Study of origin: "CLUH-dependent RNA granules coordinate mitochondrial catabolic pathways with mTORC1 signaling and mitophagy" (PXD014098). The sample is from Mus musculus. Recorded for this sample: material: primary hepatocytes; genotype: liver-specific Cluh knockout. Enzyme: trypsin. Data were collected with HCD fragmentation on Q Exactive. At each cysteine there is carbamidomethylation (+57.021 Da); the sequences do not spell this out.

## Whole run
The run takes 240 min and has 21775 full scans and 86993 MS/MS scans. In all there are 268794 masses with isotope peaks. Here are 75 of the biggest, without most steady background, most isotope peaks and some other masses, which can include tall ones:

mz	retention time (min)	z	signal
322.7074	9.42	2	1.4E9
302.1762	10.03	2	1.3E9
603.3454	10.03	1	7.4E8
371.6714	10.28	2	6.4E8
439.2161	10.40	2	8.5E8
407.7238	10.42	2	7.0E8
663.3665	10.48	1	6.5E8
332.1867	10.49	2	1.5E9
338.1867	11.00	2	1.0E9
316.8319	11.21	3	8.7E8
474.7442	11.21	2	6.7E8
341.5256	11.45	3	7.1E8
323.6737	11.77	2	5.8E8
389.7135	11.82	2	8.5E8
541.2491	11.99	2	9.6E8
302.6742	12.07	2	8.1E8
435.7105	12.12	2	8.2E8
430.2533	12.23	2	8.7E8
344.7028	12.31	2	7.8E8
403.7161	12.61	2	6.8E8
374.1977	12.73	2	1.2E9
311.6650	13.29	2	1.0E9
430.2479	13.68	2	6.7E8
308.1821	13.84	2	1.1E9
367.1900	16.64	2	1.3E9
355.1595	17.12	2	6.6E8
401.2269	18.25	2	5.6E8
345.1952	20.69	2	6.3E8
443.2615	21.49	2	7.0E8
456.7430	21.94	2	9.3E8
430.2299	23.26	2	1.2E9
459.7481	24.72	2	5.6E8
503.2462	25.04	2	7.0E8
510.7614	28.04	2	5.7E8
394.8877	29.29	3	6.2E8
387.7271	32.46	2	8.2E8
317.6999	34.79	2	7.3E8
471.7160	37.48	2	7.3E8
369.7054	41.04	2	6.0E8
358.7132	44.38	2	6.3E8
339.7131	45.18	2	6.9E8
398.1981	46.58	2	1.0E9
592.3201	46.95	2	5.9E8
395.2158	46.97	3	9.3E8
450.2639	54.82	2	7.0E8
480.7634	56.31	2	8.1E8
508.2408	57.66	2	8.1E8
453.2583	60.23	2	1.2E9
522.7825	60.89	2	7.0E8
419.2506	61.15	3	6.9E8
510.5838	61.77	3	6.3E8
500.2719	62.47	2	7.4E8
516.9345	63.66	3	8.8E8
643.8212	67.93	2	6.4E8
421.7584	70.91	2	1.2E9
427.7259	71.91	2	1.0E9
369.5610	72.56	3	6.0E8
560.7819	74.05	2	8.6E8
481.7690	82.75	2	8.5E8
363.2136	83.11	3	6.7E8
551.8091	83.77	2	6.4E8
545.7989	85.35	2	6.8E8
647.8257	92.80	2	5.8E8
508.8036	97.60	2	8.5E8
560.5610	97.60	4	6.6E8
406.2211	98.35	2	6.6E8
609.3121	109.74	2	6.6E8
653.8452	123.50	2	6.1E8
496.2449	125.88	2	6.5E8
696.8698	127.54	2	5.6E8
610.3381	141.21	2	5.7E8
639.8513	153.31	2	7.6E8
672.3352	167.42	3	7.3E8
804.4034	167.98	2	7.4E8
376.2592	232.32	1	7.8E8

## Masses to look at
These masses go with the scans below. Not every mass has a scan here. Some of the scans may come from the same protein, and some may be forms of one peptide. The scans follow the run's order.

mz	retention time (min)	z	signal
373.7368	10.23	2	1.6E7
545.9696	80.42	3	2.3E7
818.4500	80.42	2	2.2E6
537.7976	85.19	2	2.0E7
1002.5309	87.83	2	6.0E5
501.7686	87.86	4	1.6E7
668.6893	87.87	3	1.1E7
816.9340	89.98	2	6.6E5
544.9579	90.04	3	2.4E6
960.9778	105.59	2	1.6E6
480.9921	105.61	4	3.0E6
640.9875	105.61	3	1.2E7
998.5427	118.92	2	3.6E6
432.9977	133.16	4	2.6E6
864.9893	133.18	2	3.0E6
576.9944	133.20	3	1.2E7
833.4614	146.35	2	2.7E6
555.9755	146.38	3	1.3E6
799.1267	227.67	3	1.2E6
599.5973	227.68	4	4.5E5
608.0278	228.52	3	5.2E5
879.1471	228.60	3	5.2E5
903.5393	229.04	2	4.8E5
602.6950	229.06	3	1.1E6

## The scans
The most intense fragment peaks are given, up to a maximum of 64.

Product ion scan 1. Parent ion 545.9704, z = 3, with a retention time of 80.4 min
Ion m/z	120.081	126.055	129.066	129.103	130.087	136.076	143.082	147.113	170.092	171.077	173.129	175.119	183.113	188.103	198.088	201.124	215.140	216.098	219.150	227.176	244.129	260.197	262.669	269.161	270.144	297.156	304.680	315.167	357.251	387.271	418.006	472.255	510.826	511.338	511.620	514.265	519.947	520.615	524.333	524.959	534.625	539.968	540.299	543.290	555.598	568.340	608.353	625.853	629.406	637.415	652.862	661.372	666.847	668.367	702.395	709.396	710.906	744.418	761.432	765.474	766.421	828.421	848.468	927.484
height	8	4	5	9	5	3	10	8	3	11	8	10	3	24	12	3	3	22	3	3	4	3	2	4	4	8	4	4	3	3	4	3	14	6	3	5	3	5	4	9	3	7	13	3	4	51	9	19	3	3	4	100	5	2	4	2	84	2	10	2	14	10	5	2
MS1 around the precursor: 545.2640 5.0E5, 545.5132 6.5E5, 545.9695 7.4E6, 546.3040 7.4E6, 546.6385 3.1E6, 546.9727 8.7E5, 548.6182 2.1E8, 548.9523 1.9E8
Peak annotations: {"175.119": "y1", "387.271": "y3", "524.333": "y4", "262.669": "y4^2", "637.415": "y5", "765.474": "y6", "510.826": "y8^2", "568.340": "y9^2", "625.853": "y10^2", "661.372": "y11^2", "710.906": "y12^2", "761.432": "y13^2", "216.098": "b2", "315.167": "b3", "652.862": "y11-17^2", "702.395": "y12-17^2", "198.088": "b2-18", "297.156": "b3-18", "188.103": "a2", "539.968": "p-18^3", "540.299": "p-17^3", "173.129": "TV-28 internal", "183.113": "TV-18 internal", "201.124": "TV internal"}
Leading candidate: NTVADDRVQLHVLR (prob. 99%)

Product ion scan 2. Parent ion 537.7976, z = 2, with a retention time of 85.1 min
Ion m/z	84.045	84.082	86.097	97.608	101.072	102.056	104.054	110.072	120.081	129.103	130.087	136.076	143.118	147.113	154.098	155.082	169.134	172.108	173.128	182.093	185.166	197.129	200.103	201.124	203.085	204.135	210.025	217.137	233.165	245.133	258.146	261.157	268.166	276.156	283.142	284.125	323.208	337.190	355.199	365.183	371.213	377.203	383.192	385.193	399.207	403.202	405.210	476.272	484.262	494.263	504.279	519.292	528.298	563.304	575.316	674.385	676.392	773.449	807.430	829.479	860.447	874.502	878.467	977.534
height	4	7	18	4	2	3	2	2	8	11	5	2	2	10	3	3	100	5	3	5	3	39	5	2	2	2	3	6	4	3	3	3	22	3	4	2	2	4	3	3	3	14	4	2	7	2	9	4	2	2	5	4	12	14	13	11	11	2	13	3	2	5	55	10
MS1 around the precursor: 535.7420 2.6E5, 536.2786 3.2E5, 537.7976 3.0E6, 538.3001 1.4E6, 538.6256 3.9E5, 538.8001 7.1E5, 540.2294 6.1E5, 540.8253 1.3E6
Peak annotations: {"147.113": "y1", "276.156": "y2", "377.203": "y3", "476.272": "y4", "563.304": "y5", "676.392": "y6", "807.430": "y7", "878.467": "y8", "977.534": "y9", "197.129": "b2", "268.166": "b3", "399.207": "b4", "129.103": "y1-18", "130.087": "y1-17", "258.146": "y2-18", "169.134": "a2", "371.213": "a4", "173.128": "IS-28 internal", "201.124": "IS internal", "203.085": "AM internal", "217.137": "MI-28 internal", "245.133": "MI internal", "403.202": "AMIS internal", "84.045": "immonium E-18", "84.082": "immonium K-17", "86.097": "immonium L/I", "102.056": "immonium E", "104.054": "immonium M"}
Leading candidate: PVAMISVTEK (prob. 99%)

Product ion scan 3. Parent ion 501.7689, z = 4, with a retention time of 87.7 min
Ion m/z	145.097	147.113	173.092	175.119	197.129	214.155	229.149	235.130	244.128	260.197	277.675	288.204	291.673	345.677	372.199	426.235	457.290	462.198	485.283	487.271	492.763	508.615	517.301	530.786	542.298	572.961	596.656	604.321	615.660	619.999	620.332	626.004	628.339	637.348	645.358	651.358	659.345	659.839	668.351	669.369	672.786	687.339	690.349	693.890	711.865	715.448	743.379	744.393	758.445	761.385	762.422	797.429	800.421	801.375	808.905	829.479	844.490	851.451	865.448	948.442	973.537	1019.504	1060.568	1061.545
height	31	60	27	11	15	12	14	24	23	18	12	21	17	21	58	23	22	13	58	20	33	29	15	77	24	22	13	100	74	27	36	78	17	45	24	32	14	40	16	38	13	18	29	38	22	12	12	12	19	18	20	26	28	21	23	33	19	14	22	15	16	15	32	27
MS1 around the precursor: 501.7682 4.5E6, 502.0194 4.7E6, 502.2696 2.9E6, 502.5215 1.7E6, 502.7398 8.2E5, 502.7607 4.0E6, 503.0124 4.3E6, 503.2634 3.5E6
Peak annotations: {"147.113": "y1", "260.197": "y2", "715.448": "y6", "844.490": "y7", "973.537": "y8", "487.271": "y8^2", "1060.568": "y9", "530.786": "y9^2", "604.321": "y10^2", "668.351": "y11^2", "711.865": "y12^2", "626.004": "y16^3", "372.199": "b4", "485.283": "b5", "291.673": "b6^2", "669.369": "b7", "797.429": "b8", "659.345": "y11-18^2", "659.839": "y11-17^2", "651.358": "b7-18", "457.290": "a5", "426.235": "IPSQ internal"}
Leading candidate: GASRIPSQFSEEERVAIK (prob. 99%)

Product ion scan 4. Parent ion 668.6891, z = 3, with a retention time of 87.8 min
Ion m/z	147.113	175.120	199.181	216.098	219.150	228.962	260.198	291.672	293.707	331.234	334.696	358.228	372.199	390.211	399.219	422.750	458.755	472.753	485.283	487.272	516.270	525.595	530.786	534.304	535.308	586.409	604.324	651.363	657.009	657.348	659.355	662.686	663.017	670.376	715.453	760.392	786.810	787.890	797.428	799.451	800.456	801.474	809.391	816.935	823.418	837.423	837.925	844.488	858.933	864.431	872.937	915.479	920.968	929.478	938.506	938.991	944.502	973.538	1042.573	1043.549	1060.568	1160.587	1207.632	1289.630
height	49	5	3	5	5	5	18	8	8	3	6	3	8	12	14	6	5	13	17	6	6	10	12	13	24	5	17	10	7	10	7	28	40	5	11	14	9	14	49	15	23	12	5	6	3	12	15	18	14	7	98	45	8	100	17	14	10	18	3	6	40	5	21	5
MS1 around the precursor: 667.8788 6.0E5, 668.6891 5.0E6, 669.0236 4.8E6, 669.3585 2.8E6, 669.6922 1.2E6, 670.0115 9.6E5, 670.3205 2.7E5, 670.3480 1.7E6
The same neutral mass as scan 3, at another charge and at about the same time. The peaks in common include scan 3's y2, y6, y7, y8, y8^2, y9, y9^2 and y10^2.
Peak annotations: {"147.113": "y1", "260.198": "y2", "331.234": "y3", "586.409": "y5", "293.707": "y5^2", "715.453": "y6", "358.228": "y6^2", "844.488": "y7", "422.750": "y7^2", "973.538": "y8", "487.272": "y8^2", "1060.568": "y9", "530.786": "y9^2", "1207.632": "y10", "604.324": "y10^2", "760.392": "y13^2", "816.935": "y14^2", "938.506": "y16^2", "216.098": "b3", "372.199": "b4", "485.283": "b5", "291.672": "b6^2", "797.428": "b8", "399.219": "b8^2", "944.502": "b9", "472.753": "b9^2", "516.270": "b10^2", "1160.587": "b11", "1289.630": "b12", "787.890": "b14^2", "837.423": "b15^2", "872.937": "b16^2", "929.478": "b17^2", "1042.573": "y9-18", "1043.549": "y9-17", "659.355": "y11-18^2", "651.363": "b7-18", "390.211": "b8-18^2", "864.431": "b16-17^2", "920.968": "b17-17^2", "662.686": "p-18^3", "663.017": "p-17^3", "837.925": "b15^2 iso1"}
Leading candidate: GASRIPSQFSEEERVAIK (prob. 99%)

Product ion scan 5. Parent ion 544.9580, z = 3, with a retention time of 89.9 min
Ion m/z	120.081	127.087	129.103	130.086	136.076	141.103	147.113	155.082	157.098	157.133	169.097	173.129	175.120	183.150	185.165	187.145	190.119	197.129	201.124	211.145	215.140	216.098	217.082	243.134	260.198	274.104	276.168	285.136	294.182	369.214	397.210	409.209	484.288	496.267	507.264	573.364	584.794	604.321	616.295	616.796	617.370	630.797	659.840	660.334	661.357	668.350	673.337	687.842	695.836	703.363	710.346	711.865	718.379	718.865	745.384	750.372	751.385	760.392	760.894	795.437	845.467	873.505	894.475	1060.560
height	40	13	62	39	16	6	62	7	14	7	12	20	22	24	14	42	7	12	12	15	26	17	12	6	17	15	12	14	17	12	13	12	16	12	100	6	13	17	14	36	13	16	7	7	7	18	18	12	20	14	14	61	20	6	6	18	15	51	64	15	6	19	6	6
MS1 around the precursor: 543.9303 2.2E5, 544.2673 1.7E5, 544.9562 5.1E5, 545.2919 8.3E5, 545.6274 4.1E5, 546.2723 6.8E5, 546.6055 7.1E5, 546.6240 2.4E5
Against scan 4, the neutral mass is about 371.19 Da lighter. The peaks in common include that scan's y1, y2, y9, y10^2 and y13^2.
Peak annotations: {"147.113": "y1", "260.198": "y2", "1060.560": "y9", "604.321": "y10^2", "668.350": "y11^2", "711.865": "y12^2", "760.392": "y13^2", "507.264": "y13^3", "211.145": "b2", "660.334": "b6", "129.103": "y1-18", "130.086": "y1-17", "659.840": "y11-17^2", "751.385": "y13-18^2", "409.209": "b4-17", "183.150": "a2", "120.081": "immonium F", "760.894": "y13^2 iso1"}
Leading candidate: IPSQFSEEERVAIK (prob. 99%)

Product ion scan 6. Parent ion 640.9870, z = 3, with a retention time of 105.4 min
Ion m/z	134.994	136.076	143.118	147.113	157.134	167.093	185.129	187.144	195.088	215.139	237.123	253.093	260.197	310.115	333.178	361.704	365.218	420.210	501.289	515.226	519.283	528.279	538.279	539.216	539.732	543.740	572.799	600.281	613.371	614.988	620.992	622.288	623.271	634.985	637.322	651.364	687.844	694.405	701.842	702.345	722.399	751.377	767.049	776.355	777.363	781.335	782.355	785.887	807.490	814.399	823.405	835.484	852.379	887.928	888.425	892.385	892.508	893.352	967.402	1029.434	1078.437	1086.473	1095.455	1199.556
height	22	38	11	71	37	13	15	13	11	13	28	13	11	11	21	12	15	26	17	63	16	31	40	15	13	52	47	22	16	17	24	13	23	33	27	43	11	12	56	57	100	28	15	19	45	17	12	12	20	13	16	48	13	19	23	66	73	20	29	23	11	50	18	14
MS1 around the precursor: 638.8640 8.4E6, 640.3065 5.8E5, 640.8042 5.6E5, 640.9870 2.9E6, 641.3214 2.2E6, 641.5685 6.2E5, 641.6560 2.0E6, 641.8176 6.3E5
Peak annotations: {"147.113": "y1", "333.178": "y3", "167.093": "y3^2", "420.210": "y4", "519.283": "y5", "777.363": "y7", "892.385": "y8", "515.226": "y9^2", "1086.473": "y10", "543.740": "y10^2", "1199.556": "y11", "600.281": "y11^2", "538.279": "b4", "651.364": "b5", "722.399": "b6", "361.704": "b6^2", "835.484": "b7", "892.508": "b8", "572.799": "b10^2", "637.322": "b11^2", "701.842": "b12^2", "751.377": "b13^2", "823.405": "b15^2", "887.928": "b16^2", "785.887": "b14-18^2", "814.399": "b15-18^2", "694.405": "a6", "807.490": "a7", "634.985": "p-18^3", "157.134": "IA-28 internal", "185.129": "IA internal", "195.088": "GH internal", "253.093": "HD internal", "310.115": "GHD internal", "702.345": "b12^2 iso1", "888.425": "b16^2 iso1"}
Leading candidate: RSFFIALGHDEEVSGEK (prob. 99%)

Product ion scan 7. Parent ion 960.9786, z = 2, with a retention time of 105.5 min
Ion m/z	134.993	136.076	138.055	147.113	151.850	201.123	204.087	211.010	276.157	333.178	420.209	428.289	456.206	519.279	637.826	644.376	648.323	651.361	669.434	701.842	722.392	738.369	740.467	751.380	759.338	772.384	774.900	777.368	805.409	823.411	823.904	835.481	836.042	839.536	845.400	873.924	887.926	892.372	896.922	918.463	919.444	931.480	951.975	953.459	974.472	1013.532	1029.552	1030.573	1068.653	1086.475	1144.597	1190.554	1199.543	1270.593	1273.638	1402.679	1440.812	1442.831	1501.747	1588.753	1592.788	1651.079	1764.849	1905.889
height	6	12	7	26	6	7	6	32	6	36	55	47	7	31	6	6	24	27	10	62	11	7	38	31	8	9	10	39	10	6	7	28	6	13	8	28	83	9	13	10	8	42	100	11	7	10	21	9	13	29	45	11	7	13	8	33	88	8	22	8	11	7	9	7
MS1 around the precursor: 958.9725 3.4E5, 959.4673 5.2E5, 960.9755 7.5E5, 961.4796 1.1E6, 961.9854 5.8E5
Same neutral mass as scan 6, in a different charge state and at about the same time. Shared peaks include that scan's b16^2, y1, y3, y4, y5, y7, y10 and y11.
Peak annotations: {"147.113": "y1", "276.157": "y2", "333.178": "y3", "420.209": "y4", "519.279": "y5", "648.323": "y6", "777.368": "y7", "1086.475": "y10", "1199.543": "y11", "1270.593": "y12", "1764.849": "y16", "651.361": "b5", "722.392": "b6", "835.481": "b7", "1029.552": "b9", "1144.597": "b10", "1273.638": "b11", "1402.679": "b12", "701.842": "b12^2", "1501.747": "b13", "751.380": "b13^2", "823.411": "b15^2", "887.926": "b16^2", "873.924": "y16-18^2", "951.975": "p-18^2"}
Leading candidate: RSFFIALGHDEEVSGEK (prob. 99%)

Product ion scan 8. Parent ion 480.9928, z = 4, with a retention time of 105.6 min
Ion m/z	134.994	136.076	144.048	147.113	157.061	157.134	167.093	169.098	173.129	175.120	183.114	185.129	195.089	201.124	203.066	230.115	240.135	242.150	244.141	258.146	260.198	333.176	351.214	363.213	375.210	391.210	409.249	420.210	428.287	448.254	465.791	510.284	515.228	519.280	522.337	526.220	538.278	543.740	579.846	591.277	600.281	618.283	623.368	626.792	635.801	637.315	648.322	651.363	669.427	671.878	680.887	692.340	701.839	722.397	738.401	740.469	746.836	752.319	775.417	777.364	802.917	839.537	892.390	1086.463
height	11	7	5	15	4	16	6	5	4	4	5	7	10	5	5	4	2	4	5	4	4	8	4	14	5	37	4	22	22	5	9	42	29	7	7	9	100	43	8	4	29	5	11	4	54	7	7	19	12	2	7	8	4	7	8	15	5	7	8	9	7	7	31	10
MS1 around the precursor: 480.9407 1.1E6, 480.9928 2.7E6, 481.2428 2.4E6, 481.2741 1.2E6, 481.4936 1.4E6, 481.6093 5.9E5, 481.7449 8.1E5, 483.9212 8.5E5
Same neutral mass as scan 7, at another charge and at about the same time. Recurring here: that scan's b12^2, y1, y3, y4, y5, y6, y7 and y10.
Peak annotations: {"147.113": "y1", "333.176": "y3", "167.093": "y3^2", "420.210": "y4", "519.280": "y5", "648.322": "y6", "777.364": "y7", "892.390": "y8", "515.228": "y9^2", "1086.463": "y10", "543.740": "y10^2", "600.281": "y11^2", "635.801": "y12^2", "692.340": "y13^2", "244.141": "b2", "391.210": "b3", "538.278": "b4", "651.363": "b5", "722.397": "b6", "637.315": "b11^2", "701.839": "b12^2", "258.146": "y2-18", "591.277": "y11-18^2", "626.792": "y12-18^2", "363.213": "a3", "510.284": "a4", "623.368": "a5", "157.134": "IA-28 internal", "185.129": "IA internal", "195.089": "GH internal", "242.150": "ALG internal"}
Leading candidate: RSFFIALGHDEEVSGEK (prob. 99%)
Another precursor seems to contribute: GDVTTQVALQPALK, charge 3, m/z 480.94; its peaks: y2 260.198, y4 428.287, y6 669.427, y7 740.469, y8 839.537

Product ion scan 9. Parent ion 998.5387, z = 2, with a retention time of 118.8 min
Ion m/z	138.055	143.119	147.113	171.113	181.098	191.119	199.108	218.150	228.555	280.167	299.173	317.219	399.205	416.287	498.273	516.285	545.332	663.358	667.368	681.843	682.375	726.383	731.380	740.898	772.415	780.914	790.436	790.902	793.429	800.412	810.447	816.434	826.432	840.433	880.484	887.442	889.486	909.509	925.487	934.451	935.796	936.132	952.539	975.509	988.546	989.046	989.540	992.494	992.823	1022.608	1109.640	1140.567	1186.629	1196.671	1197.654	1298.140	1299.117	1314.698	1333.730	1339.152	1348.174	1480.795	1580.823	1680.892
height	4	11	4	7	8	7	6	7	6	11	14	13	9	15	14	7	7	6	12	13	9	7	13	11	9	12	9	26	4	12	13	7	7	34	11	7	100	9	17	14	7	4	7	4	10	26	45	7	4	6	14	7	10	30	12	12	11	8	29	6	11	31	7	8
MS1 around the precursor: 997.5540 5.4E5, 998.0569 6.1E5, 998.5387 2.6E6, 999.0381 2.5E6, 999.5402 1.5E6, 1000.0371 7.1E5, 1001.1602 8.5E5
Peak annotations: {"147.113": "y1", "218.150": "y2", "317.219": "y3", "416.287": "y4", "545.332": "y5", "810.447": "y7", "909.509": "y8", "1022.608": "y9", "1109.640": "y10", "1196.671": "y11", "1333.730": "y12", "667.368": "y12^2", "1480.795": "y13", "740.898": "y13^2", "790.436": "y14^2", "1680.892": "y15", "889.486": "y16^2", "516.285": "b5", "663.358": "b6", "800.412": "b7", "887.442": "b8", "1186.629": "b11", "1314.698": "b12", "726.383": "b13^2", "790.902": "b14^2", "840.433": "b15^2", "925.487": "b17^2", "793.429": "y7-17", "880.484": "y16-18^2", "399.205": "b4-18", "498.273": "b5-18", "191.119": "a2", "772.415": "a7", "989.540": "p-18^2", "143.119": "VA-28 internal", "171.113": "VA internal", "181.098": "PT-18 internal", "199.108": "PT internal"}
Leading candidate: AFPTVFHSSLVQHEVVAK (prob. 99%)

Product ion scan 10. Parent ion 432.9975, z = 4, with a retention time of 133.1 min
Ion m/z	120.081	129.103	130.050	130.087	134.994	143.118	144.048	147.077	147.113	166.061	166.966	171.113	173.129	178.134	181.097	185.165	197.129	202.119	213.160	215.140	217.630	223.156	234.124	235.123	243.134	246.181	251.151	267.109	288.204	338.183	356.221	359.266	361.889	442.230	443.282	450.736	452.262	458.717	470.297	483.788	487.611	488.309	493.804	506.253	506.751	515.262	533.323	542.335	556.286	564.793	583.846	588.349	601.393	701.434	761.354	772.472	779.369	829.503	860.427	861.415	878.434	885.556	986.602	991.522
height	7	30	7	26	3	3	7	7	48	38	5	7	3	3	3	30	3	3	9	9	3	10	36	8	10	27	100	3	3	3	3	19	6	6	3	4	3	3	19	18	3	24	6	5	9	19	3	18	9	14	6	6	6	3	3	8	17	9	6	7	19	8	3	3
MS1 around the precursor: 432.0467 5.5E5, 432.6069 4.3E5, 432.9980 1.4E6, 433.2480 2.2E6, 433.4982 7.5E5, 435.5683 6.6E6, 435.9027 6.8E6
Peak annotations: {"147.113": "y1", "246.181": "y2", "359.266": "y3", "488.309": "y4", "601.393": "y5", "829.503": "y7", "483.788": "y8^2", "533.323": "y9^2", "583.846": "y10^2", "251.151": "b2", "450.736": "b8^2", "515.262": "b9^2", "564.793": "b10^2", "129.103": "y1-18", "130.087": "y1-17", "470.297": "y4-18", "442.230": "b8-17^2", "506.253": "b9-18^2", "506.751": "b9-17^2", "556.286": "b10-17^2", "223.156": "a2", "185.165": "VL-28 internal", "213.160": "VL internal", "215.140": "LE-28 internal", "243.134": "LE internal", "267.109": "HE internal", "338.183": "TVH internal", "356.221": "LEL internal"}
Leading candidate: IHPSQTVHEVLELVK (prob. 99%)

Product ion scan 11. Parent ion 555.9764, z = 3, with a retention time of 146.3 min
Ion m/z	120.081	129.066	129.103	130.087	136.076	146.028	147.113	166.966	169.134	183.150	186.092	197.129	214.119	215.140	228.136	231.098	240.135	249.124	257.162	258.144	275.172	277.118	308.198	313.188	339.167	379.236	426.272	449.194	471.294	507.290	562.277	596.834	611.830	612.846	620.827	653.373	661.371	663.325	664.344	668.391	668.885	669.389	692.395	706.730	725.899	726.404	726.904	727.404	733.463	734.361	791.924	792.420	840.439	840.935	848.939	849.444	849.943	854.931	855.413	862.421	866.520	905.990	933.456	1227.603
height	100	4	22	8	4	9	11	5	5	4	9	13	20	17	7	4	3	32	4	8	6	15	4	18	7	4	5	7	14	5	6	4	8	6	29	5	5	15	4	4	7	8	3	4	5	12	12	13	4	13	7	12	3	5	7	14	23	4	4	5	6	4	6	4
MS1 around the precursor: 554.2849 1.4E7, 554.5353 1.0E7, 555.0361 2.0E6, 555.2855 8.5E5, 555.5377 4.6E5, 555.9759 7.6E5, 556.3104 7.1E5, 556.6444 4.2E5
Peak annotations: {"449.194": "y3", "562.277": "y4", "663.325": "y5", "734.361": "y6", "862.421": "y7", "933.456": "y8", "620.827": "y11^2", "726.904": "y13^2", "214.119": "b2", "313.188": "b3", "426.272": "b4", "733.463": "b7", "308.198": "IPP internal", "379.236": "PPLA internal", "507.290": "PPLAQ internal", "727.404": "y13^2 iso1"}
Leading candidate: VNVIPPLAQATINCR (prob. 99%)

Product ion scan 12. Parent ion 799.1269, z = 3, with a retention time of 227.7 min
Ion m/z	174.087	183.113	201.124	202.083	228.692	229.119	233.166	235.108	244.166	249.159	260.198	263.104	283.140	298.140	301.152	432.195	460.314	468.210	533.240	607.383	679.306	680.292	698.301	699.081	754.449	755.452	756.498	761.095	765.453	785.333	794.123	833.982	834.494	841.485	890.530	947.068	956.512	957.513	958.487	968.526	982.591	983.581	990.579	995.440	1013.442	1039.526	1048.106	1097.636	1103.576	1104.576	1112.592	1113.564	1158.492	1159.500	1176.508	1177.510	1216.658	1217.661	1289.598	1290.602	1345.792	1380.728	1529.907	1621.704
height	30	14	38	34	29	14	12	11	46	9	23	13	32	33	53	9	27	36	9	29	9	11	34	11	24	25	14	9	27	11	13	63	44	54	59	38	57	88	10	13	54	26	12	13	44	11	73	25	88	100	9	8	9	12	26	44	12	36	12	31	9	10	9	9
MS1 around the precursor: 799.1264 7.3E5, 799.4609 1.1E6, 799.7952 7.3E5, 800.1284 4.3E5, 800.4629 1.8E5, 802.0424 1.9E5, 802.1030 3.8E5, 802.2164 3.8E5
Peak annotations: {"244.166": "y2", "990.579": "y8", "1345.792": "y11", "1529.907": "y13", "765.453": "y13^2", "833.982": "y14^2", "890.530": "y15^2", "947.068": "y16^2", "982.591": "y17^2", "1048.106": "y18^2", "699.081": "y18^3", "1097.636": "y19^2", "202.083": "b2", "301.152": "b3", "432.195": "b4", "283.140": "b3-18", "174.087": "a2"}
Leading candidate: NSVMAILHALELLLIRNYSPK (prob. 99%)

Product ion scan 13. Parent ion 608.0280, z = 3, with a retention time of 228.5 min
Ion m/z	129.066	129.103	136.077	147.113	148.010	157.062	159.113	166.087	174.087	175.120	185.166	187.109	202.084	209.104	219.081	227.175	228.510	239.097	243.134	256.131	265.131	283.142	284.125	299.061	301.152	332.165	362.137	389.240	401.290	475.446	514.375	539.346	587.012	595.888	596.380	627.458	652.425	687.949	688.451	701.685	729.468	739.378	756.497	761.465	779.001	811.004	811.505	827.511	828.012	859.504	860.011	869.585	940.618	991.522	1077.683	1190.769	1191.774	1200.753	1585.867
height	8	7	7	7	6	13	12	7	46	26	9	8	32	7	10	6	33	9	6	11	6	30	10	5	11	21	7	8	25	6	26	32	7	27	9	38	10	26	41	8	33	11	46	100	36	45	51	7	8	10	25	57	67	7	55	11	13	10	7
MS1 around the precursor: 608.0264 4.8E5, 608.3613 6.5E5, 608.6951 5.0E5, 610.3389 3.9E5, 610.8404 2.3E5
Compared with scan 12, the neutral mass is about 573.30 Da lighter. Recurring here: that scan's b2 and b3. Shifted by that mass, divided by the ion's charge: scan 12's y18^2 to 761.465 (y13^2 here), y19^2 to 811.004 (y14^2 here).
Peak annotations: {"175.120": "y1", "401.290": "y3", "514.375": "y4", "627.458": "y5", "756.497": "y6", "869.585": "y7", "940.618": "y8", "1077.683": "y9", "539.346": "y9^2", "1190.769": "y10", "595.888": "y10^2", "652.425": "y11^2", "687.949": "y12^2", "761.465": "y13^2", "811.004": "y14^2", "202.084": "b2", "301.152": "b3", "729.468": "y13-64^2", "779.001": "y14-64^2", "283.142": "b3-18", "284.125": "b3-17", "174.087": "a2", "159.113": "SV-28 internal", "187.109": "SV internal", "209.104": "HA internal", "219.081": "M(+15.99)A internal", "227.175": "IL internal", "243.134": "LE internal", "332.165": "M(+15.99)AI internal", "688.451": "y12^2 iso1", "811.505": "y14^2 iso1", "1191.774": "y10 iso1"}
Leading candidate: NSVM(+15.99)AILHALELLLIR (prob. 99%)

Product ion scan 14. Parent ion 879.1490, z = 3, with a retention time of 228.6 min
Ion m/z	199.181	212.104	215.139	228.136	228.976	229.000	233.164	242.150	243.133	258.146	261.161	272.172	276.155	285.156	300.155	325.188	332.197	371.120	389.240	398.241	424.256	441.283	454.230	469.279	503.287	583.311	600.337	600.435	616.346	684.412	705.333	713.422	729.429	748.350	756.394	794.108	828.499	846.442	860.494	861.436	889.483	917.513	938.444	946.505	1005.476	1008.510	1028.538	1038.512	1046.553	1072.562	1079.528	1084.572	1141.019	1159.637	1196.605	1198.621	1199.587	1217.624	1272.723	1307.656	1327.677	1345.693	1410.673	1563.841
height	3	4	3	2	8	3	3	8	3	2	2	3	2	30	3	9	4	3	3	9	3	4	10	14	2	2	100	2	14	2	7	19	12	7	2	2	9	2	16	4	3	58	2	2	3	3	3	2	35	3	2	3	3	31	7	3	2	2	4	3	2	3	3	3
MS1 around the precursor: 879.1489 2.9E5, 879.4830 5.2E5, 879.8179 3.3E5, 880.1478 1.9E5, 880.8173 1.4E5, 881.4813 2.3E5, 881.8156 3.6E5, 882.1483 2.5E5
Peak annotations: {"276.155": "y2", "389.240": "y3", "503.287": "y4", "600.337": "y5", "713.422": "y6", "860.494": "y7", "917.513": "y8", "1046.553": "y9", "1159.637": "y10", "1272.723": "y11", "1563.841": "y14", "285.156": "b3", "398.241": "b4", "469.279": "b5", "616.346": "b6", "729.429": "b7", "828.499": "b8", "1072.562": "b10", "258.146": "y2-18", "583.311": "y5-17", "1028.538": "y9-18", "1198.621": "b12-18", "1199.587": "b12-17", "1345.693": "b13-18", "441.283": "a5", "212.104": "PN internal", "215.139": "LE-28 internal", "228.136": "VQ internal", "233.164": "FL-28 internal", "242.150": "QL internal", "243.133": "LE internal", "261.161": "FL internal", "300.155": "LEG internal", "325.188": "IPN internal", "332.197": "LAF internal", "454.230": "PNLE internal"}
Leading candidate: GVQLAFLVDEGSFILEGFIPNLEK (prob. 90%)

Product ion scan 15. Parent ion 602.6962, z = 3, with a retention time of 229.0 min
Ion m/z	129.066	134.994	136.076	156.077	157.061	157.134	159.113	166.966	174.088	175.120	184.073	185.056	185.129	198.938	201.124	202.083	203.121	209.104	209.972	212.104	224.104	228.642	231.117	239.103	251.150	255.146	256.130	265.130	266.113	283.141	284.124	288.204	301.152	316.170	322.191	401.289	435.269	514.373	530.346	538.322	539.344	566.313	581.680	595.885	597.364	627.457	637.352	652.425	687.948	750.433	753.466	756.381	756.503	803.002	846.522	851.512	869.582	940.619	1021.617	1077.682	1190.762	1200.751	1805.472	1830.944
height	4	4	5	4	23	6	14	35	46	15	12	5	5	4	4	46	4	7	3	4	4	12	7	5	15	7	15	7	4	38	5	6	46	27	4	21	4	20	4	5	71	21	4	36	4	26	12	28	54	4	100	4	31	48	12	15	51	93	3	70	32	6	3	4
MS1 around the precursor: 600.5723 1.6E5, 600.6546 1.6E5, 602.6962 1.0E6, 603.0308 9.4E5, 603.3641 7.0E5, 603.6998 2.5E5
Compared with scan 13, the neutral mass is about 16.00 Da lighter. The peaks in common include that scan's y7, y8, y9, y9^2, y10, y10^2, y11^2 and y12^2. Shifted by that mass, divided by the ion's charge: that scan's y13^2 to 753.466, y14^2 to 803.002.
Peak annotations: {"175.120": "y1", "288.204": "y2", "401.289": "y3", "514.373": "y4", "627.457": "y5", "756.503": "y6", "869.582": "y7", "940.619": "y8", "1077.682": "y9", "539.344": "y9^2", "1190.762": "y10", "595.885": "y10^2", "652.425": "y11^2", "687.948": "y12^2", "753.466": "y13^2", "803.002": "y14^2", "846.522": "y15^2", "202.083": "b2", "301.152": "b3", "184.073": "b2-18", "185.056": "b2-17", "283.141": "b3-18", "284.124": "b3-17", "174.088": "a2", "157.134": "AI-28 internal", "185.129": "AI internal", "203.121": "VM-28 internal", "209.104": "HA internal", "231.117": "VM internal", "251.150": "LH internal", "316.170": "MAI internal", "322.191": "LHA internal", "435.269": "AILH internal"}
Leading candidate: NSVMAILHALELLLIR (prob. 99%)

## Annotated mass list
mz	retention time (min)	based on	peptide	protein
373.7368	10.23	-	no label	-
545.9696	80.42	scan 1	NTVADDRVQLHVLR	Pm20d1
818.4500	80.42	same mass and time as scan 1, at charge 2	NTVADDRVQLHVLR	Pm20d1
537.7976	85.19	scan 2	PVAMISVTEK	Pm20d1
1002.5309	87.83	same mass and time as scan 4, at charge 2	GASRIPSQFSEEERVAIK	Pm20d1
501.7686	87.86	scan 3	GASRIPSQFSEEERVAIK	Pm20d1
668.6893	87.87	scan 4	GASRIPSQFSEEERVAIK	Pm20d1
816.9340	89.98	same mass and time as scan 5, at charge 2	IPSQFSEEERVAIK	Pm20d1
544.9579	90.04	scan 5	IPSQFSEEERVAIK	Pm20d1
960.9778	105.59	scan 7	RSFFIALGHDEEVSGEK	Pm20d1
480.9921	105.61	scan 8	RSFFIALGHDEEVSGEK	Pm20d1
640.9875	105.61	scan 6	RSFFIALGHDEEVSGEK	Pm20d1
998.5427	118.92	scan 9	AFPTVFHSSLVQHEVVAK	Pm20d1
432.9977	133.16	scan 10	IHPSQTVHEVLELVK	Pm20d1
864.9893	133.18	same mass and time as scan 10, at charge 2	IHPSQTVHEVLELVK	Pm20d1
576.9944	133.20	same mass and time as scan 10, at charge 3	IHPSQTVHEVLELVK	Pm20d1
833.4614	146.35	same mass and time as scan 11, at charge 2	VNVIPPLAQATINCR	Pm20d1
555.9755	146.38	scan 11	VNVIPPLAQATINCR	Pm20d1
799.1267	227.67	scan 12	NSVMAILHALELLLIRNYSPK	Pm20d1
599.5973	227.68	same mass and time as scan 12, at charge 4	NSVMAILHALELLLIRNYSPK	Pm20d1
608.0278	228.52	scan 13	NSVM(+15.99)AILHALELLLIR	Pm20d1
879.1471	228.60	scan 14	GVQLAFLVDEGSFILEGFIPNLEK	Pm20d1
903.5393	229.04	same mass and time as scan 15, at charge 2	NSVMAILHALELLLIR	Pm20d1
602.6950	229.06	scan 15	NSVMAILHALELLLIR	Pm20d1

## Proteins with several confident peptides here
- Scans 1, 2, 3, 4, 5, 6, 7, 8, 9, 10, 11, 12, 13, 14 and 15: 11 peptides of N-fatty-acyl-amino acid synthase/hydrolase PM20D1 (Pm20d1, Q8C165). These scans cover residues 35-52, 86-103, 160-197, 210-243 and 350-393 of its 503 residues.